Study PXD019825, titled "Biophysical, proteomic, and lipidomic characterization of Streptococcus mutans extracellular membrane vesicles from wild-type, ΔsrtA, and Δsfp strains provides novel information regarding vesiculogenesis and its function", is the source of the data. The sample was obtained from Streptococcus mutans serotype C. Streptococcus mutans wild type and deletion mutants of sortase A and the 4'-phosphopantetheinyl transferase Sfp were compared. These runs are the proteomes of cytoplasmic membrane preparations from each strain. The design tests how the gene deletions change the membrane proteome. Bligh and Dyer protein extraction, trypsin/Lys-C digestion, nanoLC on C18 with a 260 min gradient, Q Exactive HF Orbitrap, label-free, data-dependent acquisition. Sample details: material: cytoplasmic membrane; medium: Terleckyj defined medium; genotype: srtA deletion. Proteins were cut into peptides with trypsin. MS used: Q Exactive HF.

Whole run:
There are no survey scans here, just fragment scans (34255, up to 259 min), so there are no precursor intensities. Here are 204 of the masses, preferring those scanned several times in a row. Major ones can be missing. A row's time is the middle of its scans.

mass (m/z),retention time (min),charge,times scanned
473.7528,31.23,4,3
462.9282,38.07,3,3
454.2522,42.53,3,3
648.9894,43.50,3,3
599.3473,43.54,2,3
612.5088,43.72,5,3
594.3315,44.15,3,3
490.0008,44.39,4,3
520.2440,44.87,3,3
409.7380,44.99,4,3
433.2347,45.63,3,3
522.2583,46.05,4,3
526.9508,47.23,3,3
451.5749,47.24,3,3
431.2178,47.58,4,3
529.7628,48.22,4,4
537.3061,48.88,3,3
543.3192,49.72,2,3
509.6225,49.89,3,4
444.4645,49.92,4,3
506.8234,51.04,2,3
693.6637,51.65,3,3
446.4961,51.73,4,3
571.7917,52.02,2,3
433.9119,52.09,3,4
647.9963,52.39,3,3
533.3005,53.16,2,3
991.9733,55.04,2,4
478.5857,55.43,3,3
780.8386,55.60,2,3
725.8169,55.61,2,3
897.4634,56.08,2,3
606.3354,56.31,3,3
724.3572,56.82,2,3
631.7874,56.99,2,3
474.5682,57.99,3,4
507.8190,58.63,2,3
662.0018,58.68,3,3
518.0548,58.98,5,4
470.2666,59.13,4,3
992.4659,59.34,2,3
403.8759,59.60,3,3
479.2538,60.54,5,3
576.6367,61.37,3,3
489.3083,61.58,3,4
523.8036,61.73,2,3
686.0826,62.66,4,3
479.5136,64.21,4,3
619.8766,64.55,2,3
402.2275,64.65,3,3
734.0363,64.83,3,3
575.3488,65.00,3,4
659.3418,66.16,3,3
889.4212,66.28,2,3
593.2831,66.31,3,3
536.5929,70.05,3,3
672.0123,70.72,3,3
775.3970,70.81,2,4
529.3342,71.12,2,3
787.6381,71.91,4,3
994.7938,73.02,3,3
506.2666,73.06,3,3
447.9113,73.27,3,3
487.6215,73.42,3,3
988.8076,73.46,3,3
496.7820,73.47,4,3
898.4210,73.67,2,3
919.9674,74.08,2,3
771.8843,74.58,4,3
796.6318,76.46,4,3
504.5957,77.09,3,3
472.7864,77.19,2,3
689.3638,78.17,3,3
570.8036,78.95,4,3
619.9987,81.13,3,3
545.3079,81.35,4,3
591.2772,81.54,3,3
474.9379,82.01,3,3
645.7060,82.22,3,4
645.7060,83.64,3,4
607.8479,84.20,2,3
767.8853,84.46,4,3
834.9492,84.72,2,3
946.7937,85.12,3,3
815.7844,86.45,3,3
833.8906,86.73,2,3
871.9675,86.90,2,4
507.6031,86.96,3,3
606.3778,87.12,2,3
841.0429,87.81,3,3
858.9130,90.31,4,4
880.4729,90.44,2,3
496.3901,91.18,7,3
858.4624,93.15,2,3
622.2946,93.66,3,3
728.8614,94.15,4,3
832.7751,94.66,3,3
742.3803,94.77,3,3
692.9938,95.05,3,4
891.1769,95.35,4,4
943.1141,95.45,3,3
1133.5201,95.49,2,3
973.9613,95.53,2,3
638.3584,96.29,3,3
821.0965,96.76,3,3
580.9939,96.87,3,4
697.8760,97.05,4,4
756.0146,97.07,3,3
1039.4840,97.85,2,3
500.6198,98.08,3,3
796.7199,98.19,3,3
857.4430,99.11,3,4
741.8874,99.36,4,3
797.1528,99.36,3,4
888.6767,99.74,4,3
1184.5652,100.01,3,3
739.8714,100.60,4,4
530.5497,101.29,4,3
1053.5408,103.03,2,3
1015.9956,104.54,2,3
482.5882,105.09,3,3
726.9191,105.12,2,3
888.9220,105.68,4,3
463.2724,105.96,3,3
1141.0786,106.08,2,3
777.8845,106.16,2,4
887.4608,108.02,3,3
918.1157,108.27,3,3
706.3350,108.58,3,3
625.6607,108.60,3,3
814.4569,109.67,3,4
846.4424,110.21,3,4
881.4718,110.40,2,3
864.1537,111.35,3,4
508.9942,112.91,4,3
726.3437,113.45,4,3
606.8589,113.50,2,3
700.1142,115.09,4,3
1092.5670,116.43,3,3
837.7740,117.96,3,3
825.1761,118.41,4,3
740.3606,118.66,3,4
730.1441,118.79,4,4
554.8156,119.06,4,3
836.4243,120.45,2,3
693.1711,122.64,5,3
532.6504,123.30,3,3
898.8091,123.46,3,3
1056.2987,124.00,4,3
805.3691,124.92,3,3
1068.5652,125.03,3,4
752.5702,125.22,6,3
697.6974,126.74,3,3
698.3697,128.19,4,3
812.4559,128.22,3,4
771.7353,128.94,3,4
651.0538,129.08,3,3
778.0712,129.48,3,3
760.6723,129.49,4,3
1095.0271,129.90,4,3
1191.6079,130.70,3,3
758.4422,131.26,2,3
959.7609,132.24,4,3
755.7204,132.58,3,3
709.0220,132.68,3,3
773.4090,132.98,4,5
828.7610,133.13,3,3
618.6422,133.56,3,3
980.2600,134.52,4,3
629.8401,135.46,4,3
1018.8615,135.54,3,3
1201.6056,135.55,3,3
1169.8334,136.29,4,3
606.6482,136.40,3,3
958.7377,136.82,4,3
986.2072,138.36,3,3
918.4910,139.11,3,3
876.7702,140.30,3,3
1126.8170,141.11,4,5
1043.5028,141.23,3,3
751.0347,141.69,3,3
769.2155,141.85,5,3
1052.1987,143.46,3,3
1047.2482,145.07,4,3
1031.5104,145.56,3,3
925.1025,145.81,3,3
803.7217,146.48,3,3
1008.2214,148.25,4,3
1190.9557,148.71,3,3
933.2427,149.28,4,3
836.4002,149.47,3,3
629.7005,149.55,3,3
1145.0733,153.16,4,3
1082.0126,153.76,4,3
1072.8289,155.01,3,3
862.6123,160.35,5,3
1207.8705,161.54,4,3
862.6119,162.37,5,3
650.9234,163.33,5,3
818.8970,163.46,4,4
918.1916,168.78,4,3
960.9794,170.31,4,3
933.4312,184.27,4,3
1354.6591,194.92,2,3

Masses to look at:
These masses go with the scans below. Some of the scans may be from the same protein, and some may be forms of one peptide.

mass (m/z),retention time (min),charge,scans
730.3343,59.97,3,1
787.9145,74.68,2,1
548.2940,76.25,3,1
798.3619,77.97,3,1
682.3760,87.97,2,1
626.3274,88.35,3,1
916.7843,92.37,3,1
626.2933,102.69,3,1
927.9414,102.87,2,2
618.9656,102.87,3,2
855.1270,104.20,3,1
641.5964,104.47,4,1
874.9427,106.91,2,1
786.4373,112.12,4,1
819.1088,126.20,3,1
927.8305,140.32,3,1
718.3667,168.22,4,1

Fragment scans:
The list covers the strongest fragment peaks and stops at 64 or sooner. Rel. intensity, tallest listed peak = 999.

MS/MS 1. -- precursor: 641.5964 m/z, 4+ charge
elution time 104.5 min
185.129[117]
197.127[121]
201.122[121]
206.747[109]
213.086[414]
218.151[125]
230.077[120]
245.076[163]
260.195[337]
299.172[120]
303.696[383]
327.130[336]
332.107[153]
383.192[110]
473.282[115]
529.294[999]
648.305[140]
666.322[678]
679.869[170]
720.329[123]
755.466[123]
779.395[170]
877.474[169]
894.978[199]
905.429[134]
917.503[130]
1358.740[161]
Candidate: LASEDVPVPYSHVLETAILPDVAK (confidence 0.60)
Source protein: Acetoin dehydrogenase (TPP-dependent), E1 component beta subunit (adhB, Q8DWD6), if the peptide is right
Fragment assignments: 218.15 y2, 529.29 y5, 755.47 y7, 185.13 b2, 648.31 b12 2+, 201.12 y2-NH3, 917.50 y17-H2O 2+, 383.19 b4-H2O, 332.11 int SED

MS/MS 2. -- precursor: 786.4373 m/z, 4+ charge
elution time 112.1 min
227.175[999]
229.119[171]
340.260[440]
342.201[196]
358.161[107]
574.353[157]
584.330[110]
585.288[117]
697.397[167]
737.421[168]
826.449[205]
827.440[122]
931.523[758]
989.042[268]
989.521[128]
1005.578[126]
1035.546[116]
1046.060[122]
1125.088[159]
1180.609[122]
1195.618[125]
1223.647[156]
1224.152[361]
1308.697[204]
Candidate: IILLDEPTSALDPISAGKIEDTLYGLKEK (confidence 0.90)
Source protein: Phosphate import ATP-binding protein PstB 1 (pstB1, Q8DU24)
Fragment assignments: 574.35 y5, 737.42 y6, 1195.62 y10, 1308.70 y11, 826.45 y15 2+, 931.52 y17 2+, 989.04 y18 2+, 697.40 y19 3+, 1223.65 y23 2+, 227.18 b2, 340.26 b3, 229.12 int LD, 342.20 int LLD, 358.16 int LDE, 585.29 int PTSALD, 1224.15 y23 2+ isotope

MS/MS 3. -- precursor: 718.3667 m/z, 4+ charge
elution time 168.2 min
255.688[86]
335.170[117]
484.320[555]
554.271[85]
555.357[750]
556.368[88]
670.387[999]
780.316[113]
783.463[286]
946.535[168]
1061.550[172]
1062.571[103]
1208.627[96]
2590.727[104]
Candidate: TGGFIGEIASVITESEAFDYLDAPVLR (confidence 0.90)
Source protein: Acetoin dehydrogenase (TPP-dependent), E1 component beta subunit (adhB, Q8DWD6)
Fragment assignments: 484.32 y4, 555.36 y5, 670.39 y6, 783.46 y7, 946.54 y8, 1061.55 y9, 1208.63 y10

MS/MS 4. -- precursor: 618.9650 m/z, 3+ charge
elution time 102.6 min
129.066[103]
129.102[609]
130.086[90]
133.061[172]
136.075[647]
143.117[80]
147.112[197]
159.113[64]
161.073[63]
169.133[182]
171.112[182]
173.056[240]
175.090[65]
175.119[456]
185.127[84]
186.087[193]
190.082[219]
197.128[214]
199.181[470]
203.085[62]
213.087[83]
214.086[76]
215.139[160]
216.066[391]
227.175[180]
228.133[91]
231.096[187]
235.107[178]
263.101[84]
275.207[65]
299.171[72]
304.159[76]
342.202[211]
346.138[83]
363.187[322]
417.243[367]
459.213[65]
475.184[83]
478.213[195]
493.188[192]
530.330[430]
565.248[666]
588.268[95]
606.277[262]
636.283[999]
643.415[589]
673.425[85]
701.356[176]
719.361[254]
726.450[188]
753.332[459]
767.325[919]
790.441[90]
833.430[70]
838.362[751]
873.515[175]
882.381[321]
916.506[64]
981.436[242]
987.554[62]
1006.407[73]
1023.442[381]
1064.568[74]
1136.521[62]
Candidate: ILDFTELGQAMASDSEK (confidence 0.99)
Source protein: ABC transporter, ATP-binding protein (SMU_370, Q8DVU5)
Fragment assignments: 147.11 y1, 363.19 y3, 478.21 y4, 565.25 y5, 636.28 y6, 767.33 y7, 838.36 y8, 1023.44 y10, 1136.52 y11, 227.18 b2, 342.20 b3, 719.36 b6, 129.10 y1-H2O, 130.09 y1-NH3, 231.10 y4-NH3 2+, 1006.41 y10-NH3, 701.36 b6-H2O, 199.18 a2, 143.12 int LG-CO, 171.11 int LG, 175.09 int AM-CO, 186.09 int GQ, 203.09 int AM, 235.11 int DF-CO, 263.10 int DF, 299.17 int LGQ

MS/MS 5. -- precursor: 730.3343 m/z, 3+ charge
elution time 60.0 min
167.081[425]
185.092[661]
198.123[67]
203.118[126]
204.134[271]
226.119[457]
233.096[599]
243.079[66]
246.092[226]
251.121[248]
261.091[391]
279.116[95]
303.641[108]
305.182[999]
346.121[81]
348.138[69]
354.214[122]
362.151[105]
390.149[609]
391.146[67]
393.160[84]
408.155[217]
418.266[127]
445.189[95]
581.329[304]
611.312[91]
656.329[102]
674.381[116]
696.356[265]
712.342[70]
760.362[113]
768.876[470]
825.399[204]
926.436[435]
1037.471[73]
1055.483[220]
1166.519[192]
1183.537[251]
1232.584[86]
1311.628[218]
Candidate: EMFMNPQKQETEDYITGK (confidence 0.99)
Source protein: Phosphate import ATP-binding protein PstB 1 (pstB1, Q8DU24)
Fragment assignments: 204.13 y2, 305.18 y3, 418.27 y4, 581.33 y5, 696.36 y6, 825.40 y7, 926.44 y8, 1055.48 y9, 1183.54 y10, 1311.63 y11, 656.33 y11 2+, 768.88 y13 2+, 261.09 b2, 408.16 b3, 1037.47 y9-H2O, 1166.52 y10-NH3, 760.36 y13-NH3 2+, 243.08 b2-H2O, 390.15 b3-H2O, 233.10 a2, 198.12 int PQ-CO, 226.12 int PQ, 246.09 int MN, 251.12 int MF-CO, 279.12 int MF, 354.21 int PQK, 393.16 int FMN, 611.31 int PQKQE

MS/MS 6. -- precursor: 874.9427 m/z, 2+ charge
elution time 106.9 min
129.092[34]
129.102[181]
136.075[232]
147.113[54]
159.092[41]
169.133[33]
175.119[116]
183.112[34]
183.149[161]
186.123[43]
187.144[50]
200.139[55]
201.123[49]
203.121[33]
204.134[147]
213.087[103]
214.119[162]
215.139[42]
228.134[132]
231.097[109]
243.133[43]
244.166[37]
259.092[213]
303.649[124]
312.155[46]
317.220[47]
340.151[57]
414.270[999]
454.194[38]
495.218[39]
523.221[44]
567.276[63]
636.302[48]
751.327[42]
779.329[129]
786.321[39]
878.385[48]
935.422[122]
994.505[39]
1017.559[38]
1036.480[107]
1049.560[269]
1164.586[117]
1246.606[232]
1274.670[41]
Candidate: EEVNLDPDFYIPLGK (confidence 0.99)
Source protein: Acetoin dehydrogenase (TPP-dependent), E1 component beta subunit (adhB, Q8DWD6)
Fragment assignments: 147.11 y1, 204.13 y2, 317.22 y3, 414.27 y4, 1049.56 y9, 1164.59 y10, 259.09 b2, 129.10 y1-H2O, 186.12 y2-H2O, 340.15 b3-H2O, 454.19 b4-H2O, 567.28 b5-H2O, 231.10 a2, 200.14 int NL-CO, 213.09 int DP, 214.12 int VN, 228.13 int NL, 523.22 int PDFY, 636.30 int PDFYI, 136.08 Imm-Y

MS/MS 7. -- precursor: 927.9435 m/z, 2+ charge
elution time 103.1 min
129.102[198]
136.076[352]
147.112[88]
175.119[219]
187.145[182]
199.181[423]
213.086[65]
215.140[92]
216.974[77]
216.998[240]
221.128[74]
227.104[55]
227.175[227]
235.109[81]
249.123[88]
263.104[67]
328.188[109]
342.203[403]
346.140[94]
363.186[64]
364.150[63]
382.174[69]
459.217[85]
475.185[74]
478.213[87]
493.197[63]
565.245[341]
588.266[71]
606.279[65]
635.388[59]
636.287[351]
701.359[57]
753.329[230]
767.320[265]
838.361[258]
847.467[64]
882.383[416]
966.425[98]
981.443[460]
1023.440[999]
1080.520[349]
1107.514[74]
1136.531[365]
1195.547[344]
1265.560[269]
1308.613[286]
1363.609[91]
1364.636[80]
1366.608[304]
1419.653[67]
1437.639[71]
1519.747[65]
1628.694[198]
Same neutral mass as scan 4, in a different charge state. Shared peaks include that scan's y3, y4, y5, y6, y7, y8, y10 and y11.
Candidate: ILDFTELGQAMASDSEK (confidence 0.99)
Source protein: ABC transporter, ATP-binding protein (SMU_370, Q8DVU5)
Fragment assignments: 147.11 y1, 363.19 y3, 478.21 y4, 565.25 y5, 636.29 y6, 767.32 y7, 838.36 y8, 966.43 y9, 1023.44 y10, 1136.53 y11, 1265.56 y12, 1366.61 y13, 1628.69 y15, 227.18 b2, 342.20 b3, 129.10 y1-H2O, 701.36 b6-H2O, 199.18 a2, 221.13 int FT-CO, 235.11 int DF-CO, 249.12 int FT, 263.10 int DF, 346.14 int DFT-H2O, 364.15 int DFT

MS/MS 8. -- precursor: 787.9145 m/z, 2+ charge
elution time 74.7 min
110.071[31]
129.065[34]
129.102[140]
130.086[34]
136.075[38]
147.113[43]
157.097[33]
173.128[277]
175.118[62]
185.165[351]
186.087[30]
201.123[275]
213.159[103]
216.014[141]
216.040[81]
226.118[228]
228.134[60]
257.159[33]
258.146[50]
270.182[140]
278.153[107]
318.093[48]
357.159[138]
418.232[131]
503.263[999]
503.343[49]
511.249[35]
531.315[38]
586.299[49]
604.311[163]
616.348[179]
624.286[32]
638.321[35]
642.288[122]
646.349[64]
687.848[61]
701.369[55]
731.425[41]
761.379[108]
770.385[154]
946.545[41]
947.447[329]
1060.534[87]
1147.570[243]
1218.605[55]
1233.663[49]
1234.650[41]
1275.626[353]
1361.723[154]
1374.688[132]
Candidate: SLVGASIWDEVKDR (confidence 0.99)
Source protein: Phosphate import ATP-binding protein PstB 1 (pstB1, Q8DU24)
Fragment assignments: 175.12 y1, 646.35 y5, 761.38 y6, 947.45 y7, 1060.53 y8, 1147.57 y9, 1218.61 y10, 1275.63 y11, 638.32 y11 2+, 1374.69 y12, 687.85 y12 2+, 201.12 b2, 173.13 a2, 228.13 int VGA, 270.18 int LVG

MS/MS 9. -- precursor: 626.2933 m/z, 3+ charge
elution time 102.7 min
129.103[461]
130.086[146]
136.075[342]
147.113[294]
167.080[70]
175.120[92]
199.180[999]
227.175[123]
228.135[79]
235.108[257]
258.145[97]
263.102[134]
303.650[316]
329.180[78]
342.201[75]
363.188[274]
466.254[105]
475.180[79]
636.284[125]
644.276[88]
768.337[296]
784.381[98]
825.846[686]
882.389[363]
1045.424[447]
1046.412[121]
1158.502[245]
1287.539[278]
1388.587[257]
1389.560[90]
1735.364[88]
Compared with scan 4, the neutral mass is about 21.98 Da heavier. Shared peaks include scan 4's b2, b3, y1 and y3. Moved by the same mass: scan 4's y10 to 1045.42, y11 to 1158.50.
Candidate: ILDFTELGQAMASDSEK and a sodium ion in place of a proton (+21.982 Da), position not fixed by the fragments (confidence 0.90)
Source protein: ABC transporter, ATP-binding protein (SMU_370, Q8DVU5)
Fragment assignments: 147.11 y1, 363.19 y3, 1045.42 y10, 1158.50 y11, 1287.54 y12, 644.28 y12 2+, 1388.59 y13, 768.34 y14 2+, 825.85 y15 2+, 882.39 y16 2+, 227.18 b2, 342.20 b3, 129.10 y1-H2O, 130.09 y1-NH3, 258.15 y2-H2O, 199.18 a2, 235.11 int DF-CO, 263.10 int DF

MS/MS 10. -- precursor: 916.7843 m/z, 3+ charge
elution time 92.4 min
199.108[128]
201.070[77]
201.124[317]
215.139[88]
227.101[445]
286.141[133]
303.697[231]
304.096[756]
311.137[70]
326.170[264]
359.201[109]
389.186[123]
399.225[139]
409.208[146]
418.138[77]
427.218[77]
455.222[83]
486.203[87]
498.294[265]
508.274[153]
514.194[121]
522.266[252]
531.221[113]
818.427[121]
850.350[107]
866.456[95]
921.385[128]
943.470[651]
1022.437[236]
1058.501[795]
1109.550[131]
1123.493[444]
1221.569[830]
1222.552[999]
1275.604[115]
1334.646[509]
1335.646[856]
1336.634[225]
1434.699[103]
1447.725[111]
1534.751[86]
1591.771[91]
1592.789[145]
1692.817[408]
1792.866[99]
Candidate: MGDLNPEVTVTGSIIYN[Deamidated]GHNIYSPR (confidence 0.98)
Source protein: a variant or close relative of Phosphate import ATP-binding protein PstB 1 (pstB1, Q8DU24)
Fragment assignments: 359.20 y3, 522.27 y4, 943.47 y8, 1058.50 y9, 1221.57 y10, 1334.65 y11, 1447.73 y12, 1534.75 y13, 1591.77 y14, 1692.82 y15, 1109.55 y20 2+, 304.10 b3, 531.22 b5, 514.19 b5-NH3, 199.11 int PE-CO, 201.12 int VT, 227.10 int PE, 286.14 int GDL, 326.17 int PEV, 427.22 int PEVT

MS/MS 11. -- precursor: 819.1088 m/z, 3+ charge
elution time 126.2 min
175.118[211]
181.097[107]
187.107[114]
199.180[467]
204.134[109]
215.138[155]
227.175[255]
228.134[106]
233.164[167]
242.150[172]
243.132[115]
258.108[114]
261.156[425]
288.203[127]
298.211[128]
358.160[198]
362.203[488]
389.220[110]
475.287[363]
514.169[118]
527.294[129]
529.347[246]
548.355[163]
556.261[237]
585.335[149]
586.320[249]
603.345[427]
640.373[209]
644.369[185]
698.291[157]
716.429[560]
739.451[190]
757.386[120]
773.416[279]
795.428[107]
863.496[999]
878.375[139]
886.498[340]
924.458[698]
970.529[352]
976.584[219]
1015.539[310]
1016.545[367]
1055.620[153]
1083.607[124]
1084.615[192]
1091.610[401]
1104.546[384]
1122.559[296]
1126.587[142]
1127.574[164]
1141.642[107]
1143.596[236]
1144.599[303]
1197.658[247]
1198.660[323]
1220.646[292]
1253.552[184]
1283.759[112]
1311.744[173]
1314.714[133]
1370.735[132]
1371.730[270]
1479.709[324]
Candidate: IIAIHSC[Carbamidomethyl]EPTLEDIFIQLTGGK (confidence 0.90)
Source protein: ABC transporter, ATP-binding protein (SMU_370, Q8DVU5)
Fragment assignments: 204.13 y2, 261.16 y3, 362.20 y4, 475.29 y5, 603.35 y6, 716.43 y7, 863.50 y8, 976.58 y9, 1091.61 y10, 1220.65 y11, 227.18 b2, 298.21 b3, 548.36 b5, 924.46 b8, 1122.56 b10, 1479.71 b13, 1126.59 b20 2+, 187.11 y2-NH3, 585.34 y6-H2O, 586.32 y6-NH3, 1104.55 b10-H2O, 199.18 a2, 215.14 int TL, 242.15 int IQ, 243.13 int LE, 358.16 int LED, 389.22 int FIQ, 514.17 int HSC[Carbamidomethyl]E, 556.26 int PTLED

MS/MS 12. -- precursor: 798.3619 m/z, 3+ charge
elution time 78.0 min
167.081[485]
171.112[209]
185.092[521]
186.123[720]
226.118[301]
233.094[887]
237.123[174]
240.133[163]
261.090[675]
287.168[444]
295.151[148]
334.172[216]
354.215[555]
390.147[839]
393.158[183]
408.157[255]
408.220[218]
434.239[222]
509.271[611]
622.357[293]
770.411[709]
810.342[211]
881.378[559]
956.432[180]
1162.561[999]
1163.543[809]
Compared with scan 5, the neutral mass is about 204.08 Da heavier. The peaks in common include that scan's b2 and b3. Shifted by that mass: scan 5's y2 to 408.22 (y4 here), y3 to 509.27 (y5 here), y4 to 622.36 (y6 here).
Candidate: EMFMNPQKQETEDYITGKFG (confidence 0.90)
Source protein: Phosphate import ATP-binding protein PstB 1 (pstB1, Q8DU24)
Fragment assignments: 408.22 y4, 509.27 y5, 622.36 y6, 261.09 b2, 408.16 b3, 334.17 y3-NH3, 390.15 b3-H2O, 233.09 a2, 287.17 int TGK, 354.22 int PQK, 393.16 int FMN, 434.24 int TGKF

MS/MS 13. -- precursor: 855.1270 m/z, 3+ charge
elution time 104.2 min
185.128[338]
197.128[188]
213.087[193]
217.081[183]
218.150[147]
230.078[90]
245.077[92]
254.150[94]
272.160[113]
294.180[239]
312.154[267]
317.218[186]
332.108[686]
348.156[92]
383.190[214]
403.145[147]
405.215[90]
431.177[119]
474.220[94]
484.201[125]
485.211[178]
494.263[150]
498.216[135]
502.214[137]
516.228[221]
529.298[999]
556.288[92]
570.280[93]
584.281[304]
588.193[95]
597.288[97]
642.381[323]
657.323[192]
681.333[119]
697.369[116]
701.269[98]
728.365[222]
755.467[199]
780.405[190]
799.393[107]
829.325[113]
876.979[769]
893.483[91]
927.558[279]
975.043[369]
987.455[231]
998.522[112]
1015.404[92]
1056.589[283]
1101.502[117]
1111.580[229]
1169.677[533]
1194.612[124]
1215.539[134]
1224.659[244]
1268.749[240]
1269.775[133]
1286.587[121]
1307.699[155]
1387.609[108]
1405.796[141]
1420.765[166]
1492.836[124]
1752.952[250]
Candidate: LASEDVPVPYSHVLETAILPDVAK (confidence 0.99)
Source protein: Acetoin dehydrogenase (TPP-dependent), E1 component beta subunit (adhB, Q8DWD6)
Fragment assignments: 218.15 y2, 317.22 y3, 529.30 y5, 642.38 y6, 755.47 y7, 927.56 y9, 1056.59 y10, 1169.68 y11, 1268.75 y12, 1405.80 y13, 1492.84 y14, 1752.95 y16, 876.98 y16 2+, 975.04 y18 2+, 185.13 b2, 272.16 b3, 516.23 b5, 254.15 b3-H2O, 383.19 b4-H2O, 498.22 b5-H2O, 597.29 b6-H2O, 197.13 int VP, 213.09 int PD, 217.08 int SE, 245.08 int ED, 312.15 int DVP, 332.11 int SED, 348.16 int PYS, 403.15 int ASED, 431.18 int SEDV, 485.21 int PYSH, 584.28 int PYSHV, 681.33 int PVPYSH, 697.37 int PYSHVL
Likely also present: NDQDDLQWYTANNMGAAYAEFK, charge 3, m/z 855.70; its peaks: 230.08 b2, 294.18 y2, 494.26 y4, 588.19 b5, 657.32 y5, 701.27 b6, 728.37 y6, 799.39 y7, 987.46 y9, 1101.50 y10, 1215.54 y11, 1286.59 y12

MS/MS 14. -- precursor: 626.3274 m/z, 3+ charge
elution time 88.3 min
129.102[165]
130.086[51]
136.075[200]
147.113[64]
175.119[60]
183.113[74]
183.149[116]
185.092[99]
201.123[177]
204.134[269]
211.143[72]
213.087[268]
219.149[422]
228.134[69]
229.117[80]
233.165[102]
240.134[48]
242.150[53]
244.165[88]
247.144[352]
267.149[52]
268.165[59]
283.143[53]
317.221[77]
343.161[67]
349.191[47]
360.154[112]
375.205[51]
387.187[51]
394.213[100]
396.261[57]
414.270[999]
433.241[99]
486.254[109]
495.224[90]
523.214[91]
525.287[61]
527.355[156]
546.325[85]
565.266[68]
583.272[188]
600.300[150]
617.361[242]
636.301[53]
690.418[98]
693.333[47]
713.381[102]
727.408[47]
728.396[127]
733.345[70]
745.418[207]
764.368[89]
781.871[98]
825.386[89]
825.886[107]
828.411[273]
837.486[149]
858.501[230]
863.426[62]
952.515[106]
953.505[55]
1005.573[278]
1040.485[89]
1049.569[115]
Relative to scan 6, the neutral mass is about 128.09 Da heavier. Recurring here: that scan's y1, y2, y3, y4 and y9. Moved by the same mass: that scan's b2 to 387.19 (b3 here).
Candidate: KEEVNLDPDFYIPLGK (confidence 0.99)
Source protein: Acetoin dehydrogenase (TPP-dependent), E1 component beta subunit (adhB, Q8DWD6)
Fragment assignments: 147.11 y1, 204.13 y2, 317.22 y3, 414.27 y4, 527.36 y5, 690.42 y6, 837.49 y7, 952.52 y8, 1049.57 y9, 525.29 y9 2+, 387.19 b3, 486.25 b4, 600.30 b5, 713.38 b6, 828.41 b7, 1040.49 b9, 129.10 y1-H2O, 130.09 y1-NH3, 396.26 y4-H2O, 240.13 b2-H2O, 185.09 b3-H2O 2+, 583.27 b5-NH3, 183.15 int IP-CO, 201.12 int EV-CO, 211.14 int IP, 213.09 int DP, 228.13 int NL, 229.12 int EV, 268.17 int PLG, 343.16 int EVN, 360.15 int PDF, 636.30 int PDFYI, 136.08 Imm-Y

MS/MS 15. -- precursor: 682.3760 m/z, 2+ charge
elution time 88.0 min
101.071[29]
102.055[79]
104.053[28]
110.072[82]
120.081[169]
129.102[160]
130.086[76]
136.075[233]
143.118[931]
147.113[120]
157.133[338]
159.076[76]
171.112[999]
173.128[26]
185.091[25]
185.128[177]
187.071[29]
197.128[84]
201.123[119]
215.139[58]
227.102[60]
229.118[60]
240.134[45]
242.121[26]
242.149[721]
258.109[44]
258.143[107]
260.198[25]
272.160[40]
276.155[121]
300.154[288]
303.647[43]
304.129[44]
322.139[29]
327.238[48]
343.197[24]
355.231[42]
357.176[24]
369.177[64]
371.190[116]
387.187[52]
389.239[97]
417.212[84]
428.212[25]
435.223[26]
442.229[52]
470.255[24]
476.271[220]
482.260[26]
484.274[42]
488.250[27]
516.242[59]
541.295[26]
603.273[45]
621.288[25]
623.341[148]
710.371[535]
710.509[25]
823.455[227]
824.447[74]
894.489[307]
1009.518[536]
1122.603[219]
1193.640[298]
Candidate: AVALDAISFSIEK (confidence 0.99)
Source protein: ABC transporter, ATP-binding protein (SMU_370, Q8DVU5)
Fragment assignments: 147.11 y1, 276.16 y2, 389.24 y3, 476.27 y4, 623.34 y5, 710.37 y6, 823.46 y7, 894.49 y8, 1009.52 y9, 1122.60 y10, 1193.64 y11, 171.11 b2, 242.15 b3, 355.23 b4, 541.30 b6, 129.10 y1-H2O, 130.09 y1-NH3, 258.14 y2-H2O, 143.12 a2, 327.24 a4, 157.13 int AL-CO, 159.08 int DA-CO, 173.13 int IS-CO, 185.13 int AL, 187.07 int DA, 201.12 int IS, 229.12 int LD, 272.16 int AIS, 300.15 int ALD, 304.13 int SFS-H2O, 322.14 int SFS, 371.19 int ALDA, 387.19 int DAIS, 435.22 int ISFS, 102.06 Imm-E, 120.08 Imm-F

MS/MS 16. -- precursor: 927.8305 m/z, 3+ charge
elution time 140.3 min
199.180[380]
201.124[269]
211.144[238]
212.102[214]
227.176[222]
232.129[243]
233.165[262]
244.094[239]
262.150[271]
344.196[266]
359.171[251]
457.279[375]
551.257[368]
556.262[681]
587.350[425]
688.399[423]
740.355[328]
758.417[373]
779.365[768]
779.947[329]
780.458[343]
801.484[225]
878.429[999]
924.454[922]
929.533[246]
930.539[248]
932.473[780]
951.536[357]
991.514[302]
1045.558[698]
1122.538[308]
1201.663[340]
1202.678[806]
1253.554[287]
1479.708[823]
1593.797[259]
Compared with scan 11, the neutral mass is about 326.17 Da heavier. Shared peaks include that scan's b2, b8 and b13.
Candidate: IIAIHSC[Carbamidomethyl]EPTLEDIFIQLTGGKLNV (confidence 0.90)
Source protein: ABC transporter, ATP-binding protein (SMU_370, Q8DVU5)
Fragment assignments: 232.13 y2, 587.35 y6, 688.40 y7, 801.48 y8, 929.53 y9, 227.18 b2, 924.45 b8, 1479.71 b13, 740.36 b13 2+, 199.18 a2, 556.26 int PTLED, 930.54 y9 isotope

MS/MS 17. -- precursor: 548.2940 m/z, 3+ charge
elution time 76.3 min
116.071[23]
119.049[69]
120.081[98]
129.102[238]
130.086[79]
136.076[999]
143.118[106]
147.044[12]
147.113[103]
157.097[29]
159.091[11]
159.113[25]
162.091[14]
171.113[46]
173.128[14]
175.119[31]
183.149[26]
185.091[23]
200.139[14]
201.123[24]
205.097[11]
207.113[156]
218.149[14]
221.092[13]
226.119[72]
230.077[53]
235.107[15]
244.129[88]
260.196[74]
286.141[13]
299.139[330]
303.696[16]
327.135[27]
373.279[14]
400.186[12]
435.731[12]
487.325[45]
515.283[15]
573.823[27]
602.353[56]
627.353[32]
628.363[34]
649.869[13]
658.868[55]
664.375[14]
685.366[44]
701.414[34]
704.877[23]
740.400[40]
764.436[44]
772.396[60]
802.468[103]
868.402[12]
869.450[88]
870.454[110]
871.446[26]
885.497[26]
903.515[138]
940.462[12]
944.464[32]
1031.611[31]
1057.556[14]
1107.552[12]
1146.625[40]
Candidate: YYGIDKTTVDNLLK (confidence 0.99)
Source protein: ABC transporter, ATP-binding protein (SMU_370, Q8DVU5)
Fragment assignments: 147.11 y1, 260.20 y2, 373.28 y3, 487.33 y4, 602.35 y5, 701.41 y6, 802.47 y7, 903.52 y8, 1031.61 y9, 1146.63 y10, 573.82 y10 2+, 658.87 y12 2+, 740.40 y13 2+, 327.14 b2, 129.10 y1-H2O, 130.09 y1-NH3, 885.50 y8-H2O, 649.87 y12-H2O 2+, 299.14 a2, 143.12 int GI-CO, 171.11 int GI, 173.13 int TV-CO, 201.12 int TV, 221.09 int YG, 230.08 int DN, 244.13 int DK, 286.14 int GID, 136.08 Imm-Y

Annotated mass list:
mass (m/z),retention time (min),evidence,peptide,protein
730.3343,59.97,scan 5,EMFMNPQKQETEDYITGK,pstB1
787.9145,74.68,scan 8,SLVGASIWDEVKDR,pstB1
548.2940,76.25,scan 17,YYGIDKTTVDNLLK,"ABC transporter, ATP-binding protein (Q8DVU5)"
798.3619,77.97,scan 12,EMFMNPQKQETEDYITGKFG,pstB1
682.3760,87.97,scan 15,AVALDAISFSIEK,"ABC transporter, ATP-binding protein (Q8DVU5)"
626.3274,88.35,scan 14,KEEVNLDPDFYIPLGK,adhB
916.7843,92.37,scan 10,MGDLNPEVTVTGSIIYN[Deamidated]GHNIYSPR,a variant or close relative of pstB1
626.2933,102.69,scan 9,"ILDFTELGQAMASDSEK, carrying a sodium ion in place of a proton (+21.982 Da) at an undetermined site","ABC transporter, ATP-binding protein (Q8DVU5)"
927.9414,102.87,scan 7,ILDFTELGQAMASDSEK,"ABC transporter, ATP-binding protein (Q8DVU5)"
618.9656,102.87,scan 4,ILDFTELGQAMASDSEK,"ABC transporter, ATP-binding protein (Q8DVU5)"
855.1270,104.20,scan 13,LASEDVPVPYSHVLETAILPDVAK,adhB
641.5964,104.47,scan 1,LASEDVPVPYSHVLETAILPDVAK (uncertain),"adhB, if the peptide is right"
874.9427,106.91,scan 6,EEVNLDPDFYIPLGK,adhB
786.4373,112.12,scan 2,IILLDEPTSALDPISAGKIEDTLYGLKEK,pstB1
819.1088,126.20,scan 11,IIAIHSC[Carbamidomethyl]EPTLEDIFIQLTGGK,"ABC transporter, ATP-binding protein (Q8DVU5)"
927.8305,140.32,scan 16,IIAIHSC[Carbamidomethyl]EPTLEDIFIQLTGGKLNV,"ABC transporter, ATP-binding protein (Q8DVU5)"
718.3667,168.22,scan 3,TGGFIGEIASVITESEAFDYLDAPVLR,adhB

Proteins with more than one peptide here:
- Scans 2, 5, 8, 10 and 12: 5 peptides of Phosphate import ATP-binding protein PstB 1 (pstB1, Q8DU24) or of its close relatives.
- Scans 3, 6, 13 and 14: 4 peptides of Acetoin dehydrogenase (TPP-dependent), E1 component beta subunit (adhB, Q8DWD6). These scans cover residues 189-204 and 275-325 of its 337 residues. Scan 1 may belong here too.
- Scans 4, 7, 9, 11, 15, 16 and 17: 5 peptides of ABC transporter, ATP-binding protein (SMU_370, Q8DVU5). These scans cover residues 18-30, 105-118 and 240-281 of its 281 residues.